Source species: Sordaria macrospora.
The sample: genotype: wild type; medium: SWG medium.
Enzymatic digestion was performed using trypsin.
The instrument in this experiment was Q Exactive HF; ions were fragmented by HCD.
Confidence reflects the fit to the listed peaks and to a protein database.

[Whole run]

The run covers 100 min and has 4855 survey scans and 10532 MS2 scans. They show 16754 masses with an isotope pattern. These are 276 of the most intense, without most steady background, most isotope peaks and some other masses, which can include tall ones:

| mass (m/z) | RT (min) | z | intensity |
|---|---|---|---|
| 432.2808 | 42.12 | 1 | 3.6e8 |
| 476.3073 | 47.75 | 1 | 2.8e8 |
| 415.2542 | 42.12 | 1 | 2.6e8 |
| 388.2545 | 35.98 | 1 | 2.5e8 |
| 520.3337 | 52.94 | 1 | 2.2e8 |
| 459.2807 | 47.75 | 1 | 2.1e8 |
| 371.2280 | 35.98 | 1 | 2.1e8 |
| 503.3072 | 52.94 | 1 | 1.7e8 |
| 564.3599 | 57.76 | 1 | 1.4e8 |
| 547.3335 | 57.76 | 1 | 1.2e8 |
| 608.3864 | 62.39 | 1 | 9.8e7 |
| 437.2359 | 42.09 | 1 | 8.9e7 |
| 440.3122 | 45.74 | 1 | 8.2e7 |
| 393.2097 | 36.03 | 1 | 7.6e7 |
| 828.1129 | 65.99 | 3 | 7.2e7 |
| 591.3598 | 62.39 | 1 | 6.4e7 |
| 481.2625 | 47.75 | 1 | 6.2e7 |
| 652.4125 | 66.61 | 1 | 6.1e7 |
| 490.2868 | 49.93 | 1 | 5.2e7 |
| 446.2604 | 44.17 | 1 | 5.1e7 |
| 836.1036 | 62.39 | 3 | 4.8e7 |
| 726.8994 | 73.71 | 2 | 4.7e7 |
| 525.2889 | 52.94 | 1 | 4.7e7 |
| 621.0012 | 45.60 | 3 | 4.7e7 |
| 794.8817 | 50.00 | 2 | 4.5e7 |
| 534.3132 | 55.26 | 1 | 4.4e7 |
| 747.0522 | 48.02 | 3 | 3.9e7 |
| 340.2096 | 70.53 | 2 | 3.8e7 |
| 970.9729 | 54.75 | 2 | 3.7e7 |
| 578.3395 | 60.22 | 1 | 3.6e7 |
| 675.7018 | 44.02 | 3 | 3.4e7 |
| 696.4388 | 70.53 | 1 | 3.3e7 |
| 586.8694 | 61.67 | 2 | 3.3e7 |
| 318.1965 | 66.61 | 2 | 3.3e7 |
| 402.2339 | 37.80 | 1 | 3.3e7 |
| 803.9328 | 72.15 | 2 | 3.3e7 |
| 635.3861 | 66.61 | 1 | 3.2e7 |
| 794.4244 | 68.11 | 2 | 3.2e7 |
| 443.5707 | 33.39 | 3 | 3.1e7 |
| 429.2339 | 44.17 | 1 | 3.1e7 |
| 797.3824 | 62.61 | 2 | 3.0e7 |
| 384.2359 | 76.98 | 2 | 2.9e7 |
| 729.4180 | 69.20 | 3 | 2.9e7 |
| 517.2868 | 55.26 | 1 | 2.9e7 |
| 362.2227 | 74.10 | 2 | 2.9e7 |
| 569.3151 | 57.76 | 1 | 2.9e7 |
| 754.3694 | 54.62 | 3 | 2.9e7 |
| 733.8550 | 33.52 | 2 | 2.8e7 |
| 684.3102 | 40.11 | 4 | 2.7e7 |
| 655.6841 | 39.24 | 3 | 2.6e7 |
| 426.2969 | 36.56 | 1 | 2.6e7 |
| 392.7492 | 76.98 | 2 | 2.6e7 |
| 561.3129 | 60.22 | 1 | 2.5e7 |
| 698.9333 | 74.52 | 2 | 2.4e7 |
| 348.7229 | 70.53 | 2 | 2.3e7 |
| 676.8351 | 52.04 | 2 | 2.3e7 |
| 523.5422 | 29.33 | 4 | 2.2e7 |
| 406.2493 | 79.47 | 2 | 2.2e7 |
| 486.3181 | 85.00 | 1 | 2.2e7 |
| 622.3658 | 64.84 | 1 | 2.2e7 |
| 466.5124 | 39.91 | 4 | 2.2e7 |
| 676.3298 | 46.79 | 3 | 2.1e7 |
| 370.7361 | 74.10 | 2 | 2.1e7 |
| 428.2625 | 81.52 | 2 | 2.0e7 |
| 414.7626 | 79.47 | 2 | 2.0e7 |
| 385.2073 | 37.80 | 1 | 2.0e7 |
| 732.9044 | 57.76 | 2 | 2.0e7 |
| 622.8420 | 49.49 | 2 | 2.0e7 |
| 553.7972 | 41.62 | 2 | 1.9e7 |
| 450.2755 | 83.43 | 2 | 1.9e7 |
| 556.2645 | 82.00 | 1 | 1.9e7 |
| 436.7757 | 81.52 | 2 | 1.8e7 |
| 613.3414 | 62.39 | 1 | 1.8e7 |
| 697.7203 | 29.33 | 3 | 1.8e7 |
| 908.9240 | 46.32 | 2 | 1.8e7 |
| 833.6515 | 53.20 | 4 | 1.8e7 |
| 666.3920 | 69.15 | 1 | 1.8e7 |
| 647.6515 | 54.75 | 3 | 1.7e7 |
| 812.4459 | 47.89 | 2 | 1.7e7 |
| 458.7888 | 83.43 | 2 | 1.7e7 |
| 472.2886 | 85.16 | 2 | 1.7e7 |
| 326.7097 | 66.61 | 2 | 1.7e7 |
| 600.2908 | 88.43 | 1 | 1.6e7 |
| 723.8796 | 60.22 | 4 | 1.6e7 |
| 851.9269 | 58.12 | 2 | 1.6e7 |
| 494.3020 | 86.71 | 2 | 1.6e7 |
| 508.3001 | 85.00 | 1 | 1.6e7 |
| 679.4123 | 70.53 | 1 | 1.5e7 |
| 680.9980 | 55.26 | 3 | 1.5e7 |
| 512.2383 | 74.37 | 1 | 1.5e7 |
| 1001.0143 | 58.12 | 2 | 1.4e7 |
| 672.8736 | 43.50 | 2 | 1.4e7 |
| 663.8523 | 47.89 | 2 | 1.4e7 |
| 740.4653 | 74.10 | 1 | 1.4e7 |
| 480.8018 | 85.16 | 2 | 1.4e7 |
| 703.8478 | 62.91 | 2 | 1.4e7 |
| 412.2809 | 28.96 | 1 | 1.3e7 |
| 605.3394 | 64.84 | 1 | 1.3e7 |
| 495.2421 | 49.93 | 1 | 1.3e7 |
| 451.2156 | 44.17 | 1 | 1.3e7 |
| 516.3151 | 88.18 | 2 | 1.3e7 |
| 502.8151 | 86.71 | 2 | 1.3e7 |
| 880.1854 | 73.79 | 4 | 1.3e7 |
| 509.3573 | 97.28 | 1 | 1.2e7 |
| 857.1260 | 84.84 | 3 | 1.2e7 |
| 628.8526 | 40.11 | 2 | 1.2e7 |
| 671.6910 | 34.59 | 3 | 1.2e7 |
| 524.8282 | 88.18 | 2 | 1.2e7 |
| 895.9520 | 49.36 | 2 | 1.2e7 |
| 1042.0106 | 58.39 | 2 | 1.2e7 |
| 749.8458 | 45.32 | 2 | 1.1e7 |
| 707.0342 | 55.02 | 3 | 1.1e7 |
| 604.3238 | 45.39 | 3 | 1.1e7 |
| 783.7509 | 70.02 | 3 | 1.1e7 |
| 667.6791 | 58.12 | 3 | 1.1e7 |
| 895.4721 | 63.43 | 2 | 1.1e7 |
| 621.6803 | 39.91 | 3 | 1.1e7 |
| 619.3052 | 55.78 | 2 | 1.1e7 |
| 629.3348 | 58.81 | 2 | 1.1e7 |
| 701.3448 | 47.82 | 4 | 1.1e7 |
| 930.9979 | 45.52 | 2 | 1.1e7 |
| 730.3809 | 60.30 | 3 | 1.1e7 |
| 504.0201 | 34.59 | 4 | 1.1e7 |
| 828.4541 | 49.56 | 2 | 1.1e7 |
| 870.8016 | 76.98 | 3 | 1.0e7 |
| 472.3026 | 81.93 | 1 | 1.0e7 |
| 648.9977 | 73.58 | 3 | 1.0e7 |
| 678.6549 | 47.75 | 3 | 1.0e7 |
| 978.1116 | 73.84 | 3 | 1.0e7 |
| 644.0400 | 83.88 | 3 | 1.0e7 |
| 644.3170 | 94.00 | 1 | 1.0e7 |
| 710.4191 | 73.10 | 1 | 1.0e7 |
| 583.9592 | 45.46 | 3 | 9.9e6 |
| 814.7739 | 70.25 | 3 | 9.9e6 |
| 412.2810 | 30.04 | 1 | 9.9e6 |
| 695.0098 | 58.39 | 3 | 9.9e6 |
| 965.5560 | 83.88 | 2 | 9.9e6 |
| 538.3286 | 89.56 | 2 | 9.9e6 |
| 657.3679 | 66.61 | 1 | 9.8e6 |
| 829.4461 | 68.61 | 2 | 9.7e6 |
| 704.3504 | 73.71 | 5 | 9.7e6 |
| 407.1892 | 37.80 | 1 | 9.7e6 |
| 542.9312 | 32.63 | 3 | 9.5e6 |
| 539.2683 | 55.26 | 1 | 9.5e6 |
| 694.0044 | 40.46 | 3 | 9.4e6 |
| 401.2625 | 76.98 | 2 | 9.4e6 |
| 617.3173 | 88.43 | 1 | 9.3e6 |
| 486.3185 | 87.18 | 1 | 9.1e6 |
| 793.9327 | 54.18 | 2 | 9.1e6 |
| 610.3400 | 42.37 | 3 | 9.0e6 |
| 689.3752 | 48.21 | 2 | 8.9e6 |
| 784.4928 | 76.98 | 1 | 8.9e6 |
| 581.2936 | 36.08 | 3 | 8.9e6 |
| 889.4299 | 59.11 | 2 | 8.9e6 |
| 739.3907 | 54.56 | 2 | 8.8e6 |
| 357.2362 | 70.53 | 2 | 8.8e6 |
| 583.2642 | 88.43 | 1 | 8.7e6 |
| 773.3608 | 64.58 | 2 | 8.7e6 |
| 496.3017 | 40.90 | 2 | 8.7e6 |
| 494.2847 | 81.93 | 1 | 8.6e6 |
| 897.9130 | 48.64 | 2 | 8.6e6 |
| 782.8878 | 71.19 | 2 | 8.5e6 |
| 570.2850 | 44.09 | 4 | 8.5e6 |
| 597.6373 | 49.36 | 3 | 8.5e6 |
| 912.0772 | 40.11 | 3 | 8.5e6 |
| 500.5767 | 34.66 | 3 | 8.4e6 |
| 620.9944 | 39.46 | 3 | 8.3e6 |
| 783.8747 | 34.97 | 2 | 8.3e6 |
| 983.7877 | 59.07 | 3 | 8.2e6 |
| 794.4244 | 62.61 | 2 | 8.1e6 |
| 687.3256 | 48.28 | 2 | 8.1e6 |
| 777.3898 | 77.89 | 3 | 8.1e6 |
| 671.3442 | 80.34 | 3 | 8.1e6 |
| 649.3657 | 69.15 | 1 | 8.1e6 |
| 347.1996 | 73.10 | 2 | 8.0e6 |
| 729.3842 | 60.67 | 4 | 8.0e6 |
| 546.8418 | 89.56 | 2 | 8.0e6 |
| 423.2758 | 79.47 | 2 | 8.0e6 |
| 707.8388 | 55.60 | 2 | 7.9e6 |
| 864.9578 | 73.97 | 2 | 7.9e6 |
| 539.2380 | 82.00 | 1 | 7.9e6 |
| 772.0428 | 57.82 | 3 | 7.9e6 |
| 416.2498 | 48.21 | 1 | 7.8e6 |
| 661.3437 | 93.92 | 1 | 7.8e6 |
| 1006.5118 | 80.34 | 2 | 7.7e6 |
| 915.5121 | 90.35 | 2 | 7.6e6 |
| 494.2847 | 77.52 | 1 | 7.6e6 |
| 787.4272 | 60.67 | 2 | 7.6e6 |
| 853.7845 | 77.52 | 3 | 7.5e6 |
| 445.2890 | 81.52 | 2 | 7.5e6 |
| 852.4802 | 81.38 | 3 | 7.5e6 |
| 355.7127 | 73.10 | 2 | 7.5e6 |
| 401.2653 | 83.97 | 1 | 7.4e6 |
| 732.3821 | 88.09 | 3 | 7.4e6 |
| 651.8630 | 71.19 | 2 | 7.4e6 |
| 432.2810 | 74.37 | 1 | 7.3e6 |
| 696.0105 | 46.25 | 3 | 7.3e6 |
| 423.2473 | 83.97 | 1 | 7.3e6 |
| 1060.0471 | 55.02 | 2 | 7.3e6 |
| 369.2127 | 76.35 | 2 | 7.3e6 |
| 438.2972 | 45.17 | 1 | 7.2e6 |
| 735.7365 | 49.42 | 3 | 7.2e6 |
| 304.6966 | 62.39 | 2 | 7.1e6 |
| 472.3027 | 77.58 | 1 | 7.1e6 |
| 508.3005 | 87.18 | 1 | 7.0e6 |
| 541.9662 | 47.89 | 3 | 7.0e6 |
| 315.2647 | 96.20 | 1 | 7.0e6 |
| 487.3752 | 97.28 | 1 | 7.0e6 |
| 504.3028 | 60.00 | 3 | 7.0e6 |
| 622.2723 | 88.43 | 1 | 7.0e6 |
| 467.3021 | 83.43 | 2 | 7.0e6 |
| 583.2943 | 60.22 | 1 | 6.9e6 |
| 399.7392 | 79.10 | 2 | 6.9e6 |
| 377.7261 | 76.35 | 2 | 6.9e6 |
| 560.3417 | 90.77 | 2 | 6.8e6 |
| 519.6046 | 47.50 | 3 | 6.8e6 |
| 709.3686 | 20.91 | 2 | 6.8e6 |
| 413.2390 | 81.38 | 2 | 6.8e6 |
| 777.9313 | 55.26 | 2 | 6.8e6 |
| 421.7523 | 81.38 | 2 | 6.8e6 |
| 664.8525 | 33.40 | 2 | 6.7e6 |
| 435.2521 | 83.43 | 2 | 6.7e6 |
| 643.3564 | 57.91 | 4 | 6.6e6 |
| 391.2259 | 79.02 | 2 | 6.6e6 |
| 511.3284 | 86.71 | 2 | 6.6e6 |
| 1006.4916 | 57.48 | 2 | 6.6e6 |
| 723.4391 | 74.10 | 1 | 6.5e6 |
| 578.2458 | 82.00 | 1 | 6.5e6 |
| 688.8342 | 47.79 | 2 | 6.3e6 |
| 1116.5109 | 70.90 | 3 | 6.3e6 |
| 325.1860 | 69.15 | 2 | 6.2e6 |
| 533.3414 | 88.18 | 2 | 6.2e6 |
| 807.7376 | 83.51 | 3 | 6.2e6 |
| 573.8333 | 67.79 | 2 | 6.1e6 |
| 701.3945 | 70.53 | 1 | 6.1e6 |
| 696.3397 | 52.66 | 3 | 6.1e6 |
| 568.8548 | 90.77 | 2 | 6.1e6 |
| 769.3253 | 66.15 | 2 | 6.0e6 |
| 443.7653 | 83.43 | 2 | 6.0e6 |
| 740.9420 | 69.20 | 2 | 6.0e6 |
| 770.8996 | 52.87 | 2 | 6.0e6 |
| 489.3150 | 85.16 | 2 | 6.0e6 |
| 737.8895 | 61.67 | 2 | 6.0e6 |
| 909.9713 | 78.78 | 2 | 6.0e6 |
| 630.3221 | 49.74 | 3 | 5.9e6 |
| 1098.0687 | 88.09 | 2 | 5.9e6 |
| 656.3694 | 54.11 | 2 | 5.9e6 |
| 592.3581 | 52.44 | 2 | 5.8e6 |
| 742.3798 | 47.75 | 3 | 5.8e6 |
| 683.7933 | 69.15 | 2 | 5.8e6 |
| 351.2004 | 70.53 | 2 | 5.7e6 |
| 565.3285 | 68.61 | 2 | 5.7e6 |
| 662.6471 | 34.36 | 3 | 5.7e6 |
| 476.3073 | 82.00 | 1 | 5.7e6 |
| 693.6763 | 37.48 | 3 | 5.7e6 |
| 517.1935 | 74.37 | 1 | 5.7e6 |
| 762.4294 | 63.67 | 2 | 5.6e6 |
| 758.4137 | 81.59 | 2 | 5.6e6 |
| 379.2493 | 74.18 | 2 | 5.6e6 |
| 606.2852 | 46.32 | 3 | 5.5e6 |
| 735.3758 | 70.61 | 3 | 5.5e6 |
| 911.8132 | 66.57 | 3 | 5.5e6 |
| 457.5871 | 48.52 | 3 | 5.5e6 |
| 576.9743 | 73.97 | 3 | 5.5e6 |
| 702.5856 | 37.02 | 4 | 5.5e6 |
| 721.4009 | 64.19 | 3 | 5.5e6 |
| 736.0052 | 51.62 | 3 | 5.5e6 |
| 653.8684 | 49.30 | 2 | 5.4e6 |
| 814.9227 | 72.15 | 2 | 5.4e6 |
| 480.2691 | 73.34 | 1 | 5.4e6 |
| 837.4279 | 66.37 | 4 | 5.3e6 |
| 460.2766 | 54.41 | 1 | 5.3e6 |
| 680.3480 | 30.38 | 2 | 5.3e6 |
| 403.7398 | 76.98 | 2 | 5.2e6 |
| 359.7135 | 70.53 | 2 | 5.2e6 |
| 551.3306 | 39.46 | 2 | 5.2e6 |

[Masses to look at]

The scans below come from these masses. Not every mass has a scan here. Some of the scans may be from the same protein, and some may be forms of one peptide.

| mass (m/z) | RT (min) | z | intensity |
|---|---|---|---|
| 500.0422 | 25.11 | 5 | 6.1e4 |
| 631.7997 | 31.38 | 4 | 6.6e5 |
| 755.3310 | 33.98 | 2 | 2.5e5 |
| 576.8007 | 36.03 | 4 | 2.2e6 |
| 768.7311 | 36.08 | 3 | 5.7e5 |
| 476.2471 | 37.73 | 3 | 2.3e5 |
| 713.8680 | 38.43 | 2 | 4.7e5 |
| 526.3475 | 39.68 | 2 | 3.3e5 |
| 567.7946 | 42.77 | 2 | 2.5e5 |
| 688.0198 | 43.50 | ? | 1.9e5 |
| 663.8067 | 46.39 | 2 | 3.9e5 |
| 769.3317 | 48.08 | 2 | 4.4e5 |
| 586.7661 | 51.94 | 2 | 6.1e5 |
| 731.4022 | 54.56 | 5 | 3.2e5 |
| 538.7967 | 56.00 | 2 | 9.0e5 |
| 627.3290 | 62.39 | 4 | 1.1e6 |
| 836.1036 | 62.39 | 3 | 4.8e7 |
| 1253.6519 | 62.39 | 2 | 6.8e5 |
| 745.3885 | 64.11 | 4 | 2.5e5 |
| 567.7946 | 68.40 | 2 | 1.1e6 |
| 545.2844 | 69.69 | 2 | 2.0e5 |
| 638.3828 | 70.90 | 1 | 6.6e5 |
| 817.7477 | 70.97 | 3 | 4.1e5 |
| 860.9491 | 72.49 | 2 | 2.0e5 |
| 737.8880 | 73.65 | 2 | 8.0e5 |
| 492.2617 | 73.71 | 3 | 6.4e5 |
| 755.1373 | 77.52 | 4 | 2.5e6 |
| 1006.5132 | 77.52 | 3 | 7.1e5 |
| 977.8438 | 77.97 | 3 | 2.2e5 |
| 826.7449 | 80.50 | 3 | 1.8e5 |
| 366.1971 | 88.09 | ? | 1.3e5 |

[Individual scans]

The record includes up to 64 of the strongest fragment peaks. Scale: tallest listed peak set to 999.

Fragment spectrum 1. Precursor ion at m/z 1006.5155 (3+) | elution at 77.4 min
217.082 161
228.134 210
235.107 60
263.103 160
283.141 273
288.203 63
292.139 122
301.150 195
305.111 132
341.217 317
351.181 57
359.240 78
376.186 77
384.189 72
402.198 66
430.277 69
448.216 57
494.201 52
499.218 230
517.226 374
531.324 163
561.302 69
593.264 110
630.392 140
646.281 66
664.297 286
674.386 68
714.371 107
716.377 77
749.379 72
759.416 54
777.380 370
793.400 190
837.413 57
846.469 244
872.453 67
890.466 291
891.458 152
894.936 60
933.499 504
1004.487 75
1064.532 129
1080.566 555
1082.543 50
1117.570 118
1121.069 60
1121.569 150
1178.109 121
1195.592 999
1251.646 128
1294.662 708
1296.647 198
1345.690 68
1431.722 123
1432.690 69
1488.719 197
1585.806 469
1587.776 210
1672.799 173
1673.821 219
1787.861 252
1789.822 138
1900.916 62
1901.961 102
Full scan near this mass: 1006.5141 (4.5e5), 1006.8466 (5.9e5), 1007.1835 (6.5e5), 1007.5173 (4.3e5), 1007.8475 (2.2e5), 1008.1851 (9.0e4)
Matched peaks: y2 +LR = 288.203; y3 +A = 359.240; y4 +A = 430.277; y5 +T = 531.324; y6 +V = 630.392; y8 +SE = 846.469; y9 +S = 933.499; y10 +F = 1080.566; y11 +D = 1195.592; y12 +V = 1294.662; y13 +H = 1431.722; y13++ = 716.377; y14 +G = 1488.719; y15 +P = 1585.806; y15++ = 793.400; y17 +DS = 1787.861; y18 +I = 1900.916; y20++ +NL = 1064.532; y21++ +I = 1121.069; b2 +TD = 217.082; b4 +GK = 402.198; b5 +D = 517.226; b6 +F = 664.297; b7 +L = 777.380; b8 +I = 890.466; b9 +N = 1004.487; b10 +L = 1117.570; b12 +ID = 1345.690; b4-H2O = 384.189; b5-H2O = 499.218; b6-H2O = 646.281; b8-H2O = 872.453; a7 = 749.379; internal IN = 228.134; internal FS = 235.107; internal DF = 263.103; internal PGH = 292.139; internal DGK = 301.150; internal LIN = 341.217; internal DFL = 376.186; internal GKDF = 448.216; y21++ isotope = 1121.569
Possible sequences:
1. TDGKDFLINLIDSPGHVDFSSEVTAALR (confident, 99%)

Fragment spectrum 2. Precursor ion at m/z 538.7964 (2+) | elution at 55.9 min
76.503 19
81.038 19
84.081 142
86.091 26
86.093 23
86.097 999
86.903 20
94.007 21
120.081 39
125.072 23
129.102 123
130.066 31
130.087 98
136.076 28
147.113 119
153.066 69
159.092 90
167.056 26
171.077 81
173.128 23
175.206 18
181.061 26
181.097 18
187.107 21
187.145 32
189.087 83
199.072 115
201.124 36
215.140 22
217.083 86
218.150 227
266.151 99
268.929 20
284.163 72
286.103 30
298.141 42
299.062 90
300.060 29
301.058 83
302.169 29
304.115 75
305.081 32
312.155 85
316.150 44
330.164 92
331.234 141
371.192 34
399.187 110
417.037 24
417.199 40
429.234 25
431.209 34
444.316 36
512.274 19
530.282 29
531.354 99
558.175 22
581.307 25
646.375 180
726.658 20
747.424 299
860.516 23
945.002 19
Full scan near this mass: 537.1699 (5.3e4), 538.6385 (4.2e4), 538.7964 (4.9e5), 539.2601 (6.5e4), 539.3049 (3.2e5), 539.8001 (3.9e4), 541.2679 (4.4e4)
Matched peaks: y1 +K = 147.113; y2 +A = 218.150; y3 +L = 331.234; y4 +L = 444.316; y5 +S = 531.354; y6 +D = 646.375; y7 +T = 747.424; y8 +L = 860.516; b2 +[+27.9949]-ST = 217.083; b3 +L = 330.164; b4 +T = 431.209; y1-H2O = 129.102; y1-NH3 = 130.087; y2-NH3 = 201.124; b2-H2O = 199.072; b3-H2O = 312.155; a2 = 189.087; a3 = 302.169; p-NH3++ = 530.282; internal TL-CO = 187.145; internal TL = 215.140; internal TDS-H2O = 286.103; internal DSL-H2O = 298.141; internal TDS = 304.115; internal DSL = 316.150; internal LTDS = 417.199; internal DSLL = 429.234; imm(K-NH3) = 84.081; imm(L/I) = 86.097
Possible sequences:
1. [+27.9949]-STLTDSLLAK (leaning, 80%)
2. S[+27.9949]TLTDSLLAK (doubtful, 10%)
3. something unlisted (doubtful, 10%)
The peaks do not settle the modification site.

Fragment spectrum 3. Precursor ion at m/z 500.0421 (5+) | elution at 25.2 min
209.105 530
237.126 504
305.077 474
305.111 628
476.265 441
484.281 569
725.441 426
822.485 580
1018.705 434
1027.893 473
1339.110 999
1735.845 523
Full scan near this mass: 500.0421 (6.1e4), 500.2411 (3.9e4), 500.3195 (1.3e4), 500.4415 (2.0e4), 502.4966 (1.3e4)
Matched peaks: y4 = 484.281; y6 +LQ = 725.441; y7 +P = 822.485; b2 +HA = 209.105; internal PLQH = 476.265
Possible sequences:
1. HAVFHDQETEDTYTPLQHISK (tentative, 60%)
2. something unlisted (tentative, 40%)

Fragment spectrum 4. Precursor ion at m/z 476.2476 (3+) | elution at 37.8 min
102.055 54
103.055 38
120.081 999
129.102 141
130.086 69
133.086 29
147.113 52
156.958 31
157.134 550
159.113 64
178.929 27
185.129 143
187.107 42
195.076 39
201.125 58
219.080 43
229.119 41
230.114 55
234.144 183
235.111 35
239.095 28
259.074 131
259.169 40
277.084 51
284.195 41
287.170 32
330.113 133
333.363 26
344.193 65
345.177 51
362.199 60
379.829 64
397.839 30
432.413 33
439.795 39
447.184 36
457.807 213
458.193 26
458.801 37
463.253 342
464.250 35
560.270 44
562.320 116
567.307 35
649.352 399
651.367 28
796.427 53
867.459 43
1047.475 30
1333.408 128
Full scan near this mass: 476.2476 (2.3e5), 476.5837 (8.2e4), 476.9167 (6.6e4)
Matched peaks: y1 +K = 147.113; y2 +S = 234.144; y3 +Q = 362.199; y4 +T = 463.253; y5 +V = 562.320; y6 +S = 649.352; y7 +F = 796.427; y8 +A = 867.459; b2 +AL = 185.129; b3 +V = 284.195; b5 +EM[+15.9949] = 560.270; y1-H2O = 129.102; y1-NH3 = 130.086; y3-H2O = 344.193; y3-NH3 = 345.177; a2 = 157.134; internal SV-CO = 159.113; internal SV = 187.107; internal VT = 201.125; internal M[+15.9949]A = 219.080; internal VE = 229.119; internal TQ = 230.114; internal EM[+15.9949]-H2O = 259.074; internal EM[+15.9949] = 277.084; imm(E) = 102.055; imm(F) = 120.081
Possible sequences:
1. ALVEM[+15.9949]AFSVTQSK (confident, 99%)

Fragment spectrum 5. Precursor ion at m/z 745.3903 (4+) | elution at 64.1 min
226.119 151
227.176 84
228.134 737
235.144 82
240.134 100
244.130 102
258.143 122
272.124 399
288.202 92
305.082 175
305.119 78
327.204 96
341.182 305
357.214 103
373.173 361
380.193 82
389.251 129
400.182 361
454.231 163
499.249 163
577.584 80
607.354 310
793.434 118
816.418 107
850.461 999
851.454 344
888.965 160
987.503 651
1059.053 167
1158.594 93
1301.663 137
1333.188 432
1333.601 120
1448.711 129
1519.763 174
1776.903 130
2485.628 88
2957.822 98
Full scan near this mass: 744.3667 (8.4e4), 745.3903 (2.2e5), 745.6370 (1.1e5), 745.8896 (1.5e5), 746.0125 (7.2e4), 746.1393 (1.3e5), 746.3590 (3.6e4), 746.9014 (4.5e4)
Matched peaks: y2 +IR = 288.202; y3 +T = 389.251; y5 +AF = 607.354; y6 +W = 793.434; y7 +G = 850.461; y8 +H = 987.503; y12 = 1301.663; y14 +AF = 1519.763; y17 +GTV = 1776.903; y17++ = 888.965; y20++ +PDK = 1059.053; b3 +SLG = 258.143; b4 +D = 373.173; y16-H2O++ = 851.454; b3-H2O = 240.134; b5-H2O = 454.231; internal VQ = 228.134; internal DK = 244.130; internal GDV = 272.124; internal VQV = 327.204; internal PDK = 341.182; internal GDVQ = 400.182; internal PDKGT = 499.249
Possible sequences:
1. SLGDVQVYPDKGTVAFGSGLHGWAFTIR (fairly confident, 90%)

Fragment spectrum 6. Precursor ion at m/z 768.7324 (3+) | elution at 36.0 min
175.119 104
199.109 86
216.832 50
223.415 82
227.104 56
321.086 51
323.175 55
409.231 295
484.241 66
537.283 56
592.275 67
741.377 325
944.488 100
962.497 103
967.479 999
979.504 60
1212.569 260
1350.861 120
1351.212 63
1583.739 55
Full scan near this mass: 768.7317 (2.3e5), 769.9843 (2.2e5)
Matched peaks: y1 +R = 175.119; y3 +PH = 409.231; y4 +Q = 537.283; y6 +GF = 741.377; y8 +PE = 967.479; y8++ = 484.241; y11 +GST = 1212.569; b9 = 979.504; b5-NH3 = 592.275; b9-NH3 = 962.497; internal TP = 199.109; internal PE = 227.104
Possible sequences:
1. QTLEHIGTVIGSTPEGFQPHR (fairly confident, 90%)

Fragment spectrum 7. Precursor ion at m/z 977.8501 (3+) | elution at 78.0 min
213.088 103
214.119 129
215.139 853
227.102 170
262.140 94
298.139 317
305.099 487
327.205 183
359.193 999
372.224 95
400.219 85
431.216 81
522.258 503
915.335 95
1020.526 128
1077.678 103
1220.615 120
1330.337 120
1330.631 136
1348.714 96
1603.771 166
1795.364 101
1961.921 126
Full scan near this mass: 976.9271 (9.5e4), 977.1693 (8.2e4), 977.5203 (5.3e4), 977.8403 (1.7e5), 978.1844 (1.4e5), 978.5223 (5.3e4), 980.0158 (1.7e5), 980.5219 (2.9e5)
Matched peaks: y2 +DK = 262.140; y3 +P = 359.193; y4 +Y = 522.258; y11 = 1220.615; y12 +K = 1348.714; b2 +TI = 215.139; b4 +ES = 431.216; internal PD = 213.088; internal VN = 214.119; internal NVI = 327.205; internal SVNV = 400.219
Possible sequences:
1. TIESVNVIISTYFDKSLGDVQVYPDK picked at isotope +1 (fairly confident, 85%)
2. something unlisted (doubtful, 15%)

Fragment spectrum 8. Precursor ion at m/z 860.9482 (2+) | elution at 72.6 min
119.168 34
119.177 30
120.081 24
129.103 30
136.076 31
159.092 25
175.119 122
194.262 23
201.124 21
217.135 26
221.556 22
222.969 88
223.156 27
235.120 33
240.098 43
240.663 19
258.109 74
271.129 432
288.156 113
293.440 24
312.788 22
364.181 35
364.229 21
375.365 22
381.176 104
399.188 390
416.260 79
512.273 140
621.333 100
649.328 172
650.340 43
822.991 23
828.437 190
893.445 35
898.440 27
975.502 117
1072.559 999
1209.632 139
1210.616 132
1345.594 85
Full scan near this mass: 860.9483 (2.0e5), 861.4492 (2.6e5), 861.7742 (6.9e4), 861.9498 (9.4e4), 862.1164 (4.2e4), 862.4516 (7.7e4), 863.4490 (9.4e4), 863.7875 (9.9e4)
Matched peaks: y1 +R = 175.119; y3 +QL = 416.260; y6 +PWE = 828.437; y7 +F = 975.502; y8 +P = 1072.559; y9 +H = 1209.632; b2 +[+27.9949]-IE = 271.129; b3 +Q = 399.188; b4 +L = 512.273; b5 +H = 649.328; b7 +PF = 893.445; b3-H2O = 381.176; a5 = 621.333; internal HP = 235.120; internal EQ-H2O = 240.098; internal EQ = 258.109; imm(F) = 120.081; imm(W) = 159.092
Possible sequences:
1. [+27.9949]-IEQLHPFPWEQLR (fairly confident, 90%)

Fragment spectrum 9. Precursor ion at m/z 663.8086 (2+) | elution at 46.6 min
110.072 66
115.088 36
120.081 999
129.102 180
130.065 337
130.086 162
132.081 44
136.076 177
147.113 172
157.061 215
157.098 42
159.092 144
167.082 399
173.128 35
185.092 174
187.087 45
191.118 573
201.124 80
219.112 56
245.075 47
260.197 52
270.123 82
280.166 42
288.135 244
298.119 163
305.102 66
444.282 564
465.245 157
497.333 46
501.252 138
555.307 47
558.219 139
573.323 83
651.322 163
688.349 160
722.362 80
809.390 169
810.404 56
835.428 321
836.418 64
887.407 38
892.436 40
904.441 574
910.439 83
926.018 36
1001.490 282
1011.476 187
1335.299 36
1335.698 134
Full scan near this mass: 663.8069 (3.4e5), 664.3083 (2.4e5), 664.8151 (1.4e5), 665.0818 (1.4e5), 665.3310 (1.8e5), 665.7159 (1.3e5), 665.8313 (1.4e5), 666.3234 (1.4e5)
Matched peaks: y1 +K = 147.113; y4 +NGF = 465.245; y5 +W = 651.322; y6 +A = 722.362; y7 +S = 809.390; y8 +T = 910.439; y9 +T = 1011.476; y1-H2O = 129.102; y1-NH3 = 130.086; y8-H2O = 892.436; b2-H2O = 298.119; a2 = 288.135; imm(F) = 120.081; imm(W) = 159.092
Possible sequences:
1. EWTTSAWNGFK (confident, 99%)

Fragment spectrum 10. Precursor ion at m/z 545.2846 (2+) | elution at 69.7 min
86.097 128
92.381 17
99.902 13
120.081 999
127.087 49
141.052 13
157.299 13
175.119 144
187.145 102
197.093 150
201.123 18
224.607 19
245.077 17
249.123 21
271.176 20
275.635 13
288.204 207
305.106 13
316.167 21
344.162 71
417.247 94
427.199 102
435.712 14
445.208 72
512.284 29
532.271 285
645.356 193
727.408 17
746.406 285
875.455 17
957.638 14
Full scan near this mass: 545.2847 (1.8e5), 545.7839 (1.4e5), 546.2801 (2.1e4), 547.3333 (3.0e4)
Matched peaks: y1 +R = 175.119; y2 +I = 288.204; y3 +E = 417.247; y4 +D = 532.271; y5 +I = 645.356; y6 +T = 746.406; b2 +VN[-17.0265] = 197.093; b3 +F = 344.162; b4 +T = 445.208; y2-NH3 = 271.176; y7-H2O = 875.455; b4-H2O = 427.199; a3 = 316.167; internal DE = 245.077; internal FT = 249.123; imm(L/I) = 86.097; imm(F) = 120.081
Possible sequences:
1. VN[-17.0265]FTIDEIR (leaning, 75%)
2. something unlisted (doubtful, 25%)

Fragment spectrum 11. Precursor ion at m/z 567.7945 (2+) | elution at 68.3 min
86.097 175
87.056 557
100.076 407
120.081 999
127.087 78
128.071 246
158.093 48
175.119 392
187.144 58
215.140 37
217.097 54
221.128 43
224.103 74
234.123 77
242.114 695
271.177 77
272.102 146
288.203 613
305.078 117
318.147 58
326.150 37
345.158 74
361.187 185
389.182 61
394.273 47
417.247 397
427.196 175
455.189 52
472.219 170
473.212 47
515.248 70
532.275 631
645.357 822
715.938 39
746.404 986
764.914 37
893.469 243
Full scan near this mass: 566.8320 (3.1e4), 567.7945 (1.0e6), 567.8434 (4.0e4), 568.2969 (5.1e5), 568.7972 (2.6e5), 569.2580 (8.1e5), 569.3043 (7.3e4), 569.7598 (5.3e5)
Matched peaks: y1 +R = 175.119; y2 +I = 288.203; y3 +E = 417.247; y4 +D = 532.275; y5 +I = 645.357; y6 +T = 746.404; y7 +F = 893.469; b1 +[+27.9949]-V = 128.071; b2 +N = 242.114; b3 +F = 389.182; y1-NH3 = 158.093; y2-NH3 = 271.177; y4-NH3 = 515.248; b2-H2O = 224.103; b4-H2O = 472.219; a1 = 100.076; a3 = 361.187; internal TI-CO = 187.144; internal TI = 215.140; imm(L/I) = 86.097; imm(N) = 87.056; imm(F) = 120.081
Possible sequences:
1. [+27.9949]-VNFTIDEIR (fairly confident, 90%)

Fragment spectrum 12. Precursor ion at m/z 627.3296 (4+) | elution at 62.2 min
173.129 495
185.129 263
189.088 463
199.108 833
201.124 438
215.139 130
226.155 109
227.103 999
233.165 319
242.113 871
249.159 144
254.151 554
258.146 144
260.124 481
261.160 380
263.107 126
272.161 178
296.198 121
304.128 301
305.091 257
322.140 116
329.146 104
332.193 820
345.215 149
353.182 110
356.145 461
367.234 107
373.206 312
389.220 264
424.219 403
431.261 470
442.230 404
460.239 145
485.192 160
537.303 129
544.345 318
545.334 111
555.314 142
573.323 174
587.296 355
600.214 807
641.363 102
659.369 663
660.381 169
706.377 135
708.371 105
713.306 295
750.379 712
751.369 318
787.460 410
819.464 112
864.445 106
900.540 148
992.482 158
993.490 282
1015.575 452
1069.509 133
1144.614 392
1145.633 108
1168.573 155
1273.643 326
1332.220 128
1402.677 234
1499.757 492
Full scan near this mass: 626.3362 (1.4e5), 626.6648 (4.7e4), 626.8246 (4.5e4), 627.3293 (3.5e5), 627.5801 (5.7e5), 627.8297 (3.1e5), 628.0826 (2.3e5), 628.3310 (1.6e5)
Matched peaks: y3 +GQK = 332.193; y4 +V = 431.261; y5 +I = 544.345; y6 +D = 659.369; y7 +K = 787.460; y8 +I = 900.540; y9 +D = 1015.575; y10 +E = 1144.614; y11 +E = 1273.643; y13 +PE = 1499.757; y13++ = 750.379; b2 +ST = 189.088; b3 +A = 260.124; b4 +I = 373.206; b5 +S = 460.239; b6 +L = 573.323; y2-NH3 = 258.146; y6-H2O = 641.363; b3-H2O = 242.113; b5-H2O = 442.230; b6-H2O = 555.314; a4 = 345.215; internal IS-CO = 173.129; internal AI = 185.129; internal PE-CO = 199.108; internal IS = 201.124; internal TL = 215.139; internal PE = 227.103; internal AIS-H2O = 254.151; internal AIS = 272.161; internal YGT-H2O = 304.128; internal YGT = 322.140; internal PEE = 356.145; internal PEEED = 600.214
Possible sequences:
1. STAISLYGTLPEEEDIKDIVGQK (confident, 99%)

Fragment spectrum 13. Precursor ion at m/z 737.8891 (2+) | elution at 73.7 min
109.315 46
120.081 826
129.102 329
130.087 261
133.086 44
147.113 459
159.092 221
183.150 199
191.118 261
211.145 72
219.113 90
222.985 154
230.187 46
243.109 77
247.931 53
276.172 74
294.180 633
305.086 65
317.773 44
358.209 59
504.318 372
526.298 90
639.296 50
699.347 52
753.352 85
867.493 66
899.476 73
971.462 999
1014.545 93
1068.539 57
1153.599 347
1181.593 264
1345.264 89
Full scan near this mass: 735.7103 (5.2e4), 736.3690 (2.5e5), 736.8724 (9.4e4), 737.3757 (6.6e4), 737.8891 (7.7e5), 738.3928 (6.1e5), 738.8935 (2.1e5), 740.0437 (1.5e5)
Matched peaks: y1 +K = 147.113; y2 +F = 294.180; y4 +PI = 504.318; y7 +ILD[+21.9819] = 867.493; b2 +AF = 219.113; b8 = 971.462; b10 +PI = 1181.593; y1-H2O = 129.102; y1-NH3 = 130.087; y2-H2O = 276.172; a2 = 191.118; a10 = 1153.599; internal PI-CO = 183.150; internal PI = 211.145; internal NQ = 243.109; internal PIF = 358.209; imm(F) = 120.081
Possible sequences:
1. AFNQFILDPIFK, carrying a sodium ion in place of a proton (+21.982 Da) at an undetermined site (fairly confident, 90%)

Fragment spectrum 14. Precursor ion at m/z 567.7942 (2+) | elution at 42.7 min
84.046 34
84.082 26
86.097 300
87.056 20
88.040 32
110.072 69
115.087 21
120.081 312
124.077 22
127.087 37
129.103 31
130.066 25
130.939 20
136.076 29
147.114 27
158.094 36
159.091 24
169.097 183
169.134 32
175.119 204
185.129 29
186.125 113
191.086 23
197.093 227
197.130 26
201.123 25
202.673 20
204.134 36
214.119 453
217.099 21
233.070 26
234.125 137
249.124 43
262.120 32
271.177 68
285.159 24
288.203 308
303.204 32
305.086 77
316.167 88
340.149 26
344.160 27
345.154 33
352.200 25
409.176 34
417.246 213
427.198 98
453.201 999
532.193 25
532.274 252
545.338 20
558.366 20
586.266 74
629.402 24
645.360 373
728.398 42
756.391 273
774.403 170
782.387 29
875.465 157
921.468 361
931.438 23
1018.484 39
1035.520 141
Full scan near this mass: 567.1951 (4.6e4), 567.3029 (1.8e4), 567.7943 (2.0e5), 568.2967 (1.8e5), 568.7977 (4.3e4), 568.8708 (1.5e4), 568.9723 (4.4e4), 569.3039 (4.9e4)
The same precursor as scan 11, but 26 min earlier. A modification may sit on another residue here, which would move the fragments between the two sites. The peaks in common include scan 11's y1, y2, y3, y4 and y5.
Matched peaks: y1 +R = 175.119; y2 +I = 288.203; y3 +E = 417.246; y4 +D = 532.274; y5 +I = 645.360; y6 +T[+27.9949] = 774.403; y7 +F = 921.468; y8 +N = 1035.520; b2 +VN = 214.119; y1-NH3 = 158.094; y2-NH3 = 271.177; y6-H2O = 756.391; y8-NH3 = 1018.484; b2-NH3 = 197.093; b3-NH3 = 344.160; a2 = 186.125; internal NF-CO = 234.125; internal NF = 262.120; imm(E-H2O) = 84.046; imm(L/I) = 86.097; imm(N) = 87.056; imm(D) = 88.040; imm(F) = 120.081
Possible sequences:
1. VNFT[+27.9949]IDEIR (fairly confident, 90%)

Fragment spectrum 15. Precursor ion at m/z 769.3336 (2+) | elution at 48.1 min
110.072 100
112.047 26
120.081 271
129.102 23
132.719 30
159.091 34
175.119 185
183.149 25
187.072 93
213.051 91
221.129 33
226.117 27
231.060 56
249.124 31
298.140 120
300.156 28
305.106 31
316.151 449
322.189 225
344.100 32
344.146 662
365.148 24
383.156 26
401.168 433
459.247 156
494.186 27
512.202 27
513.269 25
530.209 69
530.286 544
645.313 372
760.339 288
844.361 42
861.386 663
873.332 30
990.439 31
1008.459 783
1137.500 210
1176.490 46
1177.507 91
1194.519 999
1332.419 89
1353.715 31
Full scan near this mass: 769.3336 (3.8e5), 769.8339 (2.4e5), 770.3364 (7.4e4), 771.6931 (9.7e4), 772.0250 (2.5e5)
Matched peaks: y1 +R = 175.119; y2 +F = 322.189; y3 +H = 459.247; y4 +A = 530.286; y5 +D = 645.313; y6 +D = 760.339; y7 +T = 861.386; y8 +F = 1008.459; y9 +E = 1137.500; y10 +G = 1194.519; b2 +[+27.9949]-SD = 231.060; b3 +I = 344.146; b4 +G = 401.168; b5 +E = 530.209; y7-NH3 = 844.361; y8-H2O = 990.439; b2-H2O = 213.051; b4-H2O = 383.156; b5-H2O = 512.202; a3 = 316.151; internal GE = 187.072; internal FT-CO = 221.129; internal FT = 249.124; internal IGE = 300.156; imm(H) = 110.072; imm(F) = 120.081
Possible sequences:
1. [+27.9949]-SDIGEFTDDAHFR (fairly confident, 90%)

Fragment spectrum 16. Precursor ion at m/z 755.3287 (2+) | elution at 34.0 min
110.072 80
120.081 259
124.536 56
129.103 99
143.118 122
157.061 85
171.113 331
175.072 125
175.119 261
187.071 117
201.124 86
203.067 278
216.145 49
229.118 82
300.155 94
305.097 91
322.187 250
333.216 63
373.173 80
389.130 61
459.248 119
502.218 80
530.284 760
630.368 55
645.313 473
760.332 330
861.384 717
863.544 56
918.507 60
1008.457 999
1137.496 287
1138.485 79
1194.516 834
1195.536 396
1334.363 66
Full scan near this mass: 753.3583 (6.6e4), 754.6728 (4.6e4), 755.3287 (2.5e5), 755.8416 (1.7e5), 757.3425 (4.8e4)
Against scan 15, the neutral mass is about 28.01 Da lighter. Shared peaks include that scan's y3, y4, y5, y6, y7, y8, y9 and y10.
Matched peaks: y1 +R = 175.119; y2 +F = 322.187; y3 +H = 459.248; y4 +A = 530.284; y5 +D = 645.313; y6 +D = 760.332; y7 +T = 861.384; y8 +F = 1008.457; y9 +E = 1137.496; y10 +G = 1194.516; b2 +SD = 203.067; b4 +IG = 373.173; b5 +E = 502.218; a2 = 175.072; internal IG-CO = 143.118; internal IG = 171.113; internal GE = 187.071; internal DI-CO = 201.124; internal DI = 229.118; internal IGE = 300.155; imm(H) = 110.072; imm(F) = 120.081
Possible sequences:
1. SDIGEFTDDAHFR (fairly confident, 90%)

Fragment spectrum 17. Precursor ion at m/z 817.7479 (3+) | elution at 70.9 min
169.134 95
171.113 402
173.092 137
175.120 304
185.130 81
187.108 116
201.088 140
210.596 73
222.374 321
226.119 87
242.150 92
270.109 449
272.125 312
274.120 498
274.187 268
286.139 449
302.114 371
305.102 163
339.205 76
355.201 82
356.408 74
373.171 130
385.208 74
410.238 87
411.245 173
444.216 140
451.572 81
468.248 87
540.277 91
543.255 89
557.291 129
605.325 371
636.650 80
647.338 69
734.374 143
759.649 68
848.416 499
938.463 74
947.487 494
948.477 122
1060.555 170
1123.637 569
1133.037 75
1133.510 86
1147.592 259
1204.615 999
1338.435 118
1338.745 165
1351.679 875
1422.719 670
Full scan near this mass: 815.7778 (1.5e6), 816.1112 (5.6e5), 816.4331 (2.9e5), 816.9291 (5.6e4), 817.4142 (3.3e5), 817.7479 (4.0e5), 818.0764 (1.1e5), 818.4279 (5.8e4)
Matched peaks: y1 +R = 175.120; y2 +V = 274.187; y3 +H = 411.245; y5 +GH = 605.325; y6 +E = 734.374; y7 +N = 848.416; y8 +V = 947.487; y9 +L = 1060.555; y10 +S = 1147.592; y11 +G = 1204.615; y12 +F = 1351.679; y13 +A = 1422.719; b2 +GI = 171.113; b3 +D = 286.139; b5 +WA = 543.255; internal AT = 173.092; internal AL = 185.130; internal AE = 201.088; internal AEA = 272.125; internal DW-CO = 274.120; internal DW = 302.114; internal ATAE = 373.171; internal AEAL = 385.208
Possible sequences:
1. GIDWATAEALAFGSLVNEGHHVR picked at isotope +1 (confident, 99%)

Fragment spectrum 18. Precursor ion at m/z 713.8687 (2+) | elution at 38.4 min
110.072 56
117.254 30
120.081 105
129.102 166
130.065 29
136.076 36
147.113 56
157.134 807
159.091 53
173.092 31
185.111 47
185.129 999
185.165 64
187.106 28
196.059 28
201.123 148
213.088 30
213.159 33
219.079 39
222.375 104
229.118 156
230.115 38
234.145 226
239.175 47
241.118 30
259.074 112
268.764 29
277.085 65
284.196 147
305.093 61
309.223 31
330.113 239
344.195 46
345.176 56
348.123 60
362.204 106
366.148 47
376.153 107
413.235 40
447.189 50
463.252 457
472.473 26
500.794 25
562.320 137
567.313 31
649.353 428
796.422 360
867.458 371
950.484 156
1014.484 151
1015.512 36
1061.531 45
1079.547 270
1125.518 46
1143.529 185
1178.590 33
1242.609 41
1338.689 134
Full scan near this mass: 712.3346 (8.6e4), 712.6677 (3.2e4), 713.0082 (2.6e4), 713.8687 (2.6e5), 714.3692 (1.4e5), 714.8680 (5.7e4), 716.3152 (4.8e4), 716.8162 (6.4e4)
The same neutral mass as scan 4, in a different charge state. Recurring here: that scan's y1, y2, y3, y4, y5, y6, y7 and y8.
Matched peaks: y1 +K = 147.113; y2 +S = 234.145; y3 +Q = 362.204; y4 +T = 463.252; y5 +V = 562.320; y6 +S = 649.353; y7 +F = 796.422; y8 +A = 867.458; y9 +M[+15.9949] = 1014.484; y10 +E = 1143.529; y11 +V = 1242.609; b2 +AL = 185.129; b3 +V = 284.196; y1-H2O = 129.102; y3-H2O = 344.195; y3-NH3 = 345.176; y10-H2O = 1125.518; b6-CH4SO = 567.313; a2 = 157.134; internal LV-CO = 185.165; internal SV = 187.106; internal VT = 201.123; internal LV = 213.159; internal M[+15.9949]A = 219.079; internal VE = 229.118; internal TQ = 230.115; internal EM[+15.9949]-H2O = 259.074; internal EM[+15.9949] = 277.085; internal EM[+15.9949]A-H2O = 330.113; internal EM[+15.9949]A = 348.123; internal M[+15.9949]AF = 366.148; internal VEM[+15.9949] = 376.153; internal VEM[+15.9949]A = 447.189; imm(F) = 120.081
Possible sequences:
1. ALVEM[+15.9949]AFSVTQSK (confident, 99%)

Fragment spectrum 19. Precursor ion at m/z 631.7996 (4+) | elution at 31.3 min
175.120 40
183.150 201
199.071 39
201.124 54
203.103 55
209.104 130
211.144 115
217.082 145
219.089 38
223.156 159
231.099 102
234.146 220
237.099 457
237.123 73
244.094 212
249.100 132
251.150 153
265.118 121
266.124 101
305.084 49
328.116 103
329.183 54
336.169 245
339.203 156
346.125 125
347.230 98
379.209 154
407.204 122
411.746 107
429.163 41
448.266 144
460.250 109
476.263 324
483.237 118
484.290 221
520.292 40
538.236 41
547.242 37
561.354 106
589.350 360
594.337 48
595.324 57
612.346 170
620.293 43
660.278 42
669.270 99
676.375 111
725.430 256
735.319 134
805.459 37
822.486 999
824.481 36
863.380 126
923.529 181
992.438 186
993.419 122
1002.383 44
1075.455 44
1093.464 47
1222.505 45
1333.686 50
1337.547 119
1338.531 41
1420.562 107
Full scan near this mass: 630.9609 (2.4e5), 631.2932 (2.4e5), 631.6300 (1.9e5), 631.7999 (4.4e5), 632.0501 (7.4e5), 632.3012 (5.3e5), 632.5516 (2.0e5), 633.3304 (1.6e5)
Matched peaks: y2 +SK = 234.146; y3 +I = 347.230; y4 +H = 484.290; y5 +Q = 612.346; y6 +L = 725.430; y7 +P = 822.486; y7++ = 411.746; y8 +T = 923.529; b2 +[+27.9949]-HA = 237.099; b3 +V = 336.169; b4 +F = 483.237; b5 +H = 620.293; b6 +D = 735.319; b7 +Q = 863.380; b8 +E = 992.438; b9 +T = 1093.464; b9++ = 547.242; b10 +E = 1222.505; b11 +D = 1337.547; b11++ = 669.270; y5-H2O = 594.337; y5-NH3 = 595.324; y7-NH3 = 805.459; b2-H2O = 219.089; b9-H2O = 1075.455; b9-H2O++ = 538.236; b11-H2O++ = 660.278; b12-H2O = 1420.562; a2 = 209.104; internal PL-CO = 183.150; internal DT-H2O = 199.071; internal IS = 201.124; internal ET-CO = 203.103; internal PL = 211.144; internal DT = 217.082; internal HI-CO = 223.156; internal ET = 231.099; internal TY-CO = 237.123; internal DQ = 244.094; internal HI = 251.150; internal TY = 265.118; internal QH = 266.124; internal TED-H2O = 328.116; internal PLQ = 339.203; internal TED = 346.125; internal LQH = 379.209; internal PLQH = 476.263; internal PLQHI = 589.350; internal PLQHIS = 676.375
Possible sequences:
1. [+27.9949]-HAVFHDQETEDTYTPLQHISK (fairly confident, 85%)
2. something unlisted (doubtful, 15%)

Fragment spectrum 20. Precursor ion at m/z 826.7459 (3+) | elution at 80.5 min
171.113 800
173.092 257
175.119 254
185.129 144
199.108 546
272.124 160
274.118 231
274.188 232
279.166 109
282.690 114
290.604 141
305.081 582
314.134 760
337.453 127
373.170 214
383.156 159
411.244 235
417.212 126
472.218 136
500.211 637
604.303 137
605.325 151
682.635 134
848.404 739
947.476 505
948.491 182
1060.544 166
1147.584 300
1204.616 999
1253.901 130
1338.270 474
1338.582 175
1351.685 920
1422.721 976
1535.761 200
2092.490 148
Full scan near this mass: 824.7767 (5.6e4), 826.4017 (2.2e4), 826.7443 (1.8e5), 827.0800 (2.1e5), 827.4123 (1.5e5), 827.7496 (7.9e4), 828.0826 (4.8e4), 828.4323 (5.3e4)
Matched peaks: y1 +R = 175.119; y2 +V = 274.188; y3 +H = 411.244; y5 +GH = 605.325; y7 +NE = 848.404; y8 +V = 947.476; y9 +L = 1060.544; y10 +S = 1147.584; y11 +G = 1204.616; y12 +F = 1351.685; y13 +A = 1422.721; b2 +[+27.9949]-GI = 199.108; b3 +D = 314.134; b4 +W = 500.211; a2 = 171.113; a4 = 472.218; internal AT = 173.092; internal AL = 185.129; internal AEA = 272.124; internal ATAE = 373.170
Possible sequences:
1. [+27.9949]-GIDWATAEALAFGSLVNEGHHVR (fairly confident, 90%)

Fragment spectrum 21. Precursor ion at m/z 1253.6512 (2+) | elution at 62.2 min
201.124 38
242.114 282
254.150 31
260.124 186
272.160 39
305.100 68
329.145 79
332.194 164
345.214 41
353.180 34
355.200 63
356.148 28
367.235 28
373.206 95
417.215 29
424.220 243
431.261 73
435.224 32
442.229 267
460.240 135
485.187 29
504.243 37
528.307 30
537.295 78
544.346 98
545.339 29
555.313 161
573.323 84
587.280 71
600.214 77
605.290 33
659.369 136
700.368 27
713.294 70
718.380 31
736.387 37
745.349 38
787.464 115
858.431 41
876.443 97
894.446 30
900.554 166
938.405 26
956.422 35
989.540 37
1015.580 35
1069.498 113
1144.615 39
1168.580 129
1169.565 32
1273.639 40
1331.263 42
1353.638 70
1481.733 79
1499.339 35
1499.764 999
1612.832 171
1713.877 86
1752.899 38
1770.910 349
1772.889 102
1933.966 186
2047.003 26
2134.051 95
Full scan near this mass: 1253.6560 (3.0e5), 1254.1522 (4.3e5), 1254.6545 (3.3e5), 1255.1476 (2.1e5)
Same neutral mass as scan 12, at another charge and at about the same time. Shared peaks include scan 12's y5, y6, y7, y8, y9, y10, y11 and y13.
Matched peaks: y3 +GQK = 332.194; y4 +V = 431.261; y5 +I = 544.346; y6 +D = 659.369; y7 +K = 787.464; y8 +I = 900.554; y9 +D = 1015.580; y10 +E = 1144.615; y11 +E = 1273.639; y13 +PE = 1499.764; y14 +L = 1612.832; y15 +T = 1713.877; y16 +G = 1770.910; y17 +Y = 1933.966; y19 +SL = 2134.051; b3 +STA = 260.124; b4 +I = 373.206; b5 +S = 460.240; b6 +L = 573.323; b7 +Y = 736.387; b9 +GT = 894.446; y13-H2O = 1481.733; y16-H2O = 1752.899; b3-H2O = 242.114; b4-H2O = 355.200; b5-H2O = 442.229; b6-H2O = 555.313; b7-H2O = 718.380; b9-H2O = 876.443; b10-H2O = 989.540; a4 = 345.214; internal IS = 201.124; internal AIS-H2O = 254.150; internal AIS = 272.160; internal LYGT = 435.224; internal PEEE = 485.187; internal PEEED = 600.214; internal PEEEDI = 713.294
Possible sequences:
1. STAISLYGTLPEEEDIKDIVGQK (confident, 99%)

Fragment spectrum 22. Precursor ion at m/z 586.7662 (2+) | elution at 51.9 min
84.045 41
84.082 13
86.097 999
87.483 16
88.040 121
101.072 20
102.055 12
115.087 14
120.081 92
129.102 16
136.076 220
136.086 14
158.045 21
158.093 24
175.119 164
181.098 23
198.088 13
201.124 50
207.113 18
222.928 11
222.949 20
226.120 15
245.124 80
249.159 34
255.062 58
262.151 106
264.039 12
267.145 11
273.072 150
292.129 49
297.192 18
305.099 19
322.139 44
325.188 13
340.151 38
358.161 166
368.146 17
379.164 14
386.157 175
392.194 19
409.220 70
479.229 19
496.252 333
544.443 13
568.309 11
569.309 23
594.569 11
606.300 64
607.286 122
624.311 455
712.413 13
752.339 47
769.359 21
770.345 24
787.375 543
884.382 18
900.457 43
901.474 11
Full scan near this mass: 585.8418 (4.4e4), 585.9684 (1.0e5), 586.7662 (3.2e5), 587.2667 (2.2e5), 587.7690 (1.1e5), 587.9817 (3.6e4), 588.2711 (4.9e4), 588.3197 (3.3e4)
Matched peaks: y1 +R = 175.119; y2 +S = 262.151; y3 +F = 409.220; y4 +S = 496.252; y5 +Q = 624.311; y6 +Y = 787.375; y7 +L = 900.457; b1 +[+27.9949]-E = 158.045; b2 +D = 273.072; b3 +L = 386.157; y1-NH3 = 158.093; y2-NH3 = 245.124; y3-NH3 = 392.194; y4-NH3 = 479.229; y5-H2O = 606.300; y5-NH3 = 607.286; y6-H2O = 769.359; y6-NH3 = 770.345; b2-H2O = 255.062; b3-H2O = 368.146; a3 = 358.161; internal YQ = 292.129; internal SFS = 322.139; internal YQS = 379.164; imm(E-H2O) = 84.045; imm(L/I) = 86.097; imm(D) = 88.040; imm(Q) = 101.072; imm(E) = 102.055; imm(F) = 120.081; imm(Y) = 136.076
Possible sequences:
1. [+27.9949]-EDLYQSFSR (fairly confident, 90%)

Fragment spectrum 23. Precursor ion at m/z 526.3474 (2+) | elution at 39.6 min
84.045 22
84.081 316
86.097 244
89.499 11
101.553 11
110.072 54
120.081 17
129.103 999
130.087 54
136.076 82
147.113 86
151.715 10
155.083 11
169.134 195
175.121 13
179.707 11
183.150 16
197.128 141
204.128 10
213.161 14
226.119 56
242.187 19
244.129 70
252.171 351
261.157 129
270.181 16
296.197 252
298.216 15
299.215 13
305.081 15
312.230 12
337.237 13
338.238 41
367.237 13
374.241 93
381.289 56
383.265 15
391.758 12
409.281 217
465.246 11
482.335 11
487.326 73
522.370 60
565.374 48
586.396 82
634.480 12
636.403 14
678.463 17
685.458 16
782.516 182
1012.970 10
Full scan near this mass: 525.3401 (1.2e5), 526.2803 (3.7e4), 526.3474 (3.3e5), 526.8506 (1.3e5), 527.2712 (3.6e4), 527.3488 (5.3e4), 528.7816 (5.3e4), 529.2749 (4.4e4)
Matched peaks: y1 +K = 147.113; y2 +N = 261.157; y3 +I = 374.241; y4 +I = 487.326; y5 +V = 586.396; y6 +V = 685.458; y7 +P = 782.516; y7++ = 391.758; b2 +[+27.9949]-IK = 270.181; b3 +P = 367.237; b5 +VV = 565.374; b6 +I = 678.463; y1-H2O = 129.103; y1-NH3 = 130.087; y2-NH3 = 244.129; b2-H2O = 252.171; a2 = 242.187; internal PVV = 296.197; internal VVI = 312.230; internal PVVI = 409.281; internal PVVII = 522.370; imm(K-NH3) = 84.081; imm(L/I) = 86.097
Possible sequences:
1. [+27.9949]-IKPVVIINK (fairly confident, 90%)

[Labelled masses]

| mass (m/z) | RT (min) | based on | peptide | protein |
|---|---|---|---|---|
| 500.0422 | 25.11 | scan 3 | HAVFHDQETEDTYTPLQHISK (uncertain) | Transketolase-like pyrimidine-binding domain-containing protein (A0A8S8ZP83), if the peptide is right |
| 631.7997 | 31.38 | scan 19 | [+27.9949]-HAVFHDQETEDTYTPLQHISK | Transketolase-like pyrimidine-binding domain-containing protein (A0A8S8ZP83) |
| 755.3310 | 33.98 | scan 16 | SDIGEFTDDAHFR | Transketolase-like pyrimidine-binding domain-containing protein (A0A8S8ZP83) |
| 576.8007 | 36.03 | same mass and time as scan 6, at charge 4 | QTLEHIGTVIGSTPEGFQPHR | Transketolase-like pyrimidine-binding domain-containing protein (A0A8S8ZP83) |
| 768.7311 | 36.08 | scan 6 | QTLEHIGTVIGSTPEGFQPHR | Transketolase-like pyrimidine-binding domain-containing protein (A0A8S8ZP83) |
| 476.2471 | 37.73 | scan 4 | ALVEM[+15.9949]AFSVTQSK | Transketolase-like pyrimidine-binding domain-containing protein (A0A8S8ZP83) |
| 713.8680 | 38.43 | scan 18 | ALVEM[+15.9949]AFSVTQSK | Transketolase-like pyrimidine-binding domain-containing protein (A0A8S8ZP83) |
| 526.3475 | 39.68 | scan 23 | [+27.9949]-IKPVVIINK | Elongation factor 2 (A0A8S9A7J5) |
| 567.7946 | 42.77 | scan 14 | VNFT[+27.9949]IDEIR | Elongation factor 2 (A0A8S9A7J5) |
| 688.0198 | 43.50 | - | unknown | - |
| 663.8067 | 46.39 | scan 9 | EWTTSAWNGFK | Transketolase-like pyrimidine-binding domain-containing protein (A0A8S8ZP83) |
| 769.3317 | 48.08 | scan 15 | [+27.9949]-SDIGEFTDDAHFR | Transketolase-like pyrimidine-binding domain-containing protein (A0A8S8ZP83) |
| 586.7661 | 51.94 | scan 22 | [+27.9949]-EDLYQSFSR | Elongation factor 2 (A0A8S9A7J5) |
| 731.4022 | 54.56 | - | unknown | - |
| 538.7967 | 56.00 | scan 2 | [+27.9949]-STLTDSLLAK (site uncertain) | Elongation factor 2 (A0A8S9A7J5) |
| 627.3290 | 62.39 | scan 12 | STAISLYGTLPEEEDIKDIVGQK | Elongation factor 2 (A0A8S9A7J5) |
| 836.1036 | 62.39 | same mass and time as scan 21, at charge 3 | STAISLYGTLPEEEDIKDIVGQK | Elongation factor 2 (A0A8S9A7J5) |
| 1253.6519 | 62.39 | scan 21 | STAISLYGTLPEEEDIKDIVGQK | Elongation factor 2 (A0A8S9A7J5) |
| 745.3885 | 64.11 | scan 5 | SLGDVQVYPDKGTVAFGSGLHGWAFTIR | Elongation factor 2 (A0A8S9A7J5) |
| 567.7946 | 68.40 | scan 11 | [+27.9949]-VNFTIDEIR | Elongation factor 2 (A0A8S9A7J5) |
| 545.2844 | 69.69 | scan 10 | VN[-17.0265]FTIDEIR (uncertain) | Elongation factor 2 (A0A8S9A7J5), if the peptide is right |
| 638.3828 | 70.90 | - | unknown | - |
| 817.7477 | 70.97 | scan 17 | GIDWATAEALAFGSLVNEGHHVR picked at isotope +1 | Transketolase-like pyrimidine-binding domain-containing protein (A0A8S8ZP83) |
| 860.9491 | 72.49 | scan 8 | [+27.9949]-IEQLHPFPWEQLR | Transketolase-like pyrimidine-binding domain-containing protein (A0A8S8ZP83) |
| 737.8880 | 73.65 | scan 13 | AFNQFILDPIFK, carrying a sodium ion in place of a proton (+21.982 Da) at an undetermined site | Elongation factor 2 (A0A8S9A7J5) |
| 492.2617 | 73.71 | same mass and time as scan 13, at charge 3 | AFNQFILDPIFK + a sodium ion in place of a proton (+21.982 Da) (site open) | Elongation factor 2 (A0A8S9A7J5) |
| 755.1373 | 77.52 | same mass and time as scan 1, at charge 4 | TDGKDFLINLIDSPGHVDFSSEVTAALR | Elongation factor 2 (A0A8S9A7J5) |
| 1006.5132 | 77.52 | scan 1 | TDGKDFLINLIDSPGHVDFSSEVTAALR | Elongation factor 2 (A0A8S9A7J5) |
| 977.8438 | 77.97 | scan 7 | TIESVNVIISTYFDKSLGDVQVYPDK picked at isotope +1 | Elongation factor 2 (A0A8S9A7J5) |
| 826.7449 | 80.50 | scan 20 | [+27.9949]-GIDWATAEALAFGSLVNEGHHVR | Transketolase-like pyrimidine-binding domain-containing protein (A0A8S8ZP83) |
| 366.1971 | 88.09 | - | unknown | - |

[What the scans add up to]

- Scans 1, 2, 5, 7, 11, 12, 13, 14, 21, 22 and 23: 9 peptides of Elongation factor 2 (SMACR_00852, A0A8S9A7J5). These scans cover residues 2-10, 33-42, 72-122, 153-161, 174-225 and 273-284 of its 844 residues. Scan 10 may belong here too.
- Scans 4, 6, 8, 9, 15, 16, 17, 18, 19 and 20: 7 peptides of Transketolase-like pyrimidine-binding domain-containing protein (SMACR_04160, A0A8S8ZP83). These scans cover residues 18-28, 48-68, 86-108, 123-143, 302-314, 364-376 and 448-460 of its 464 residues. Scan 3 may belong here too.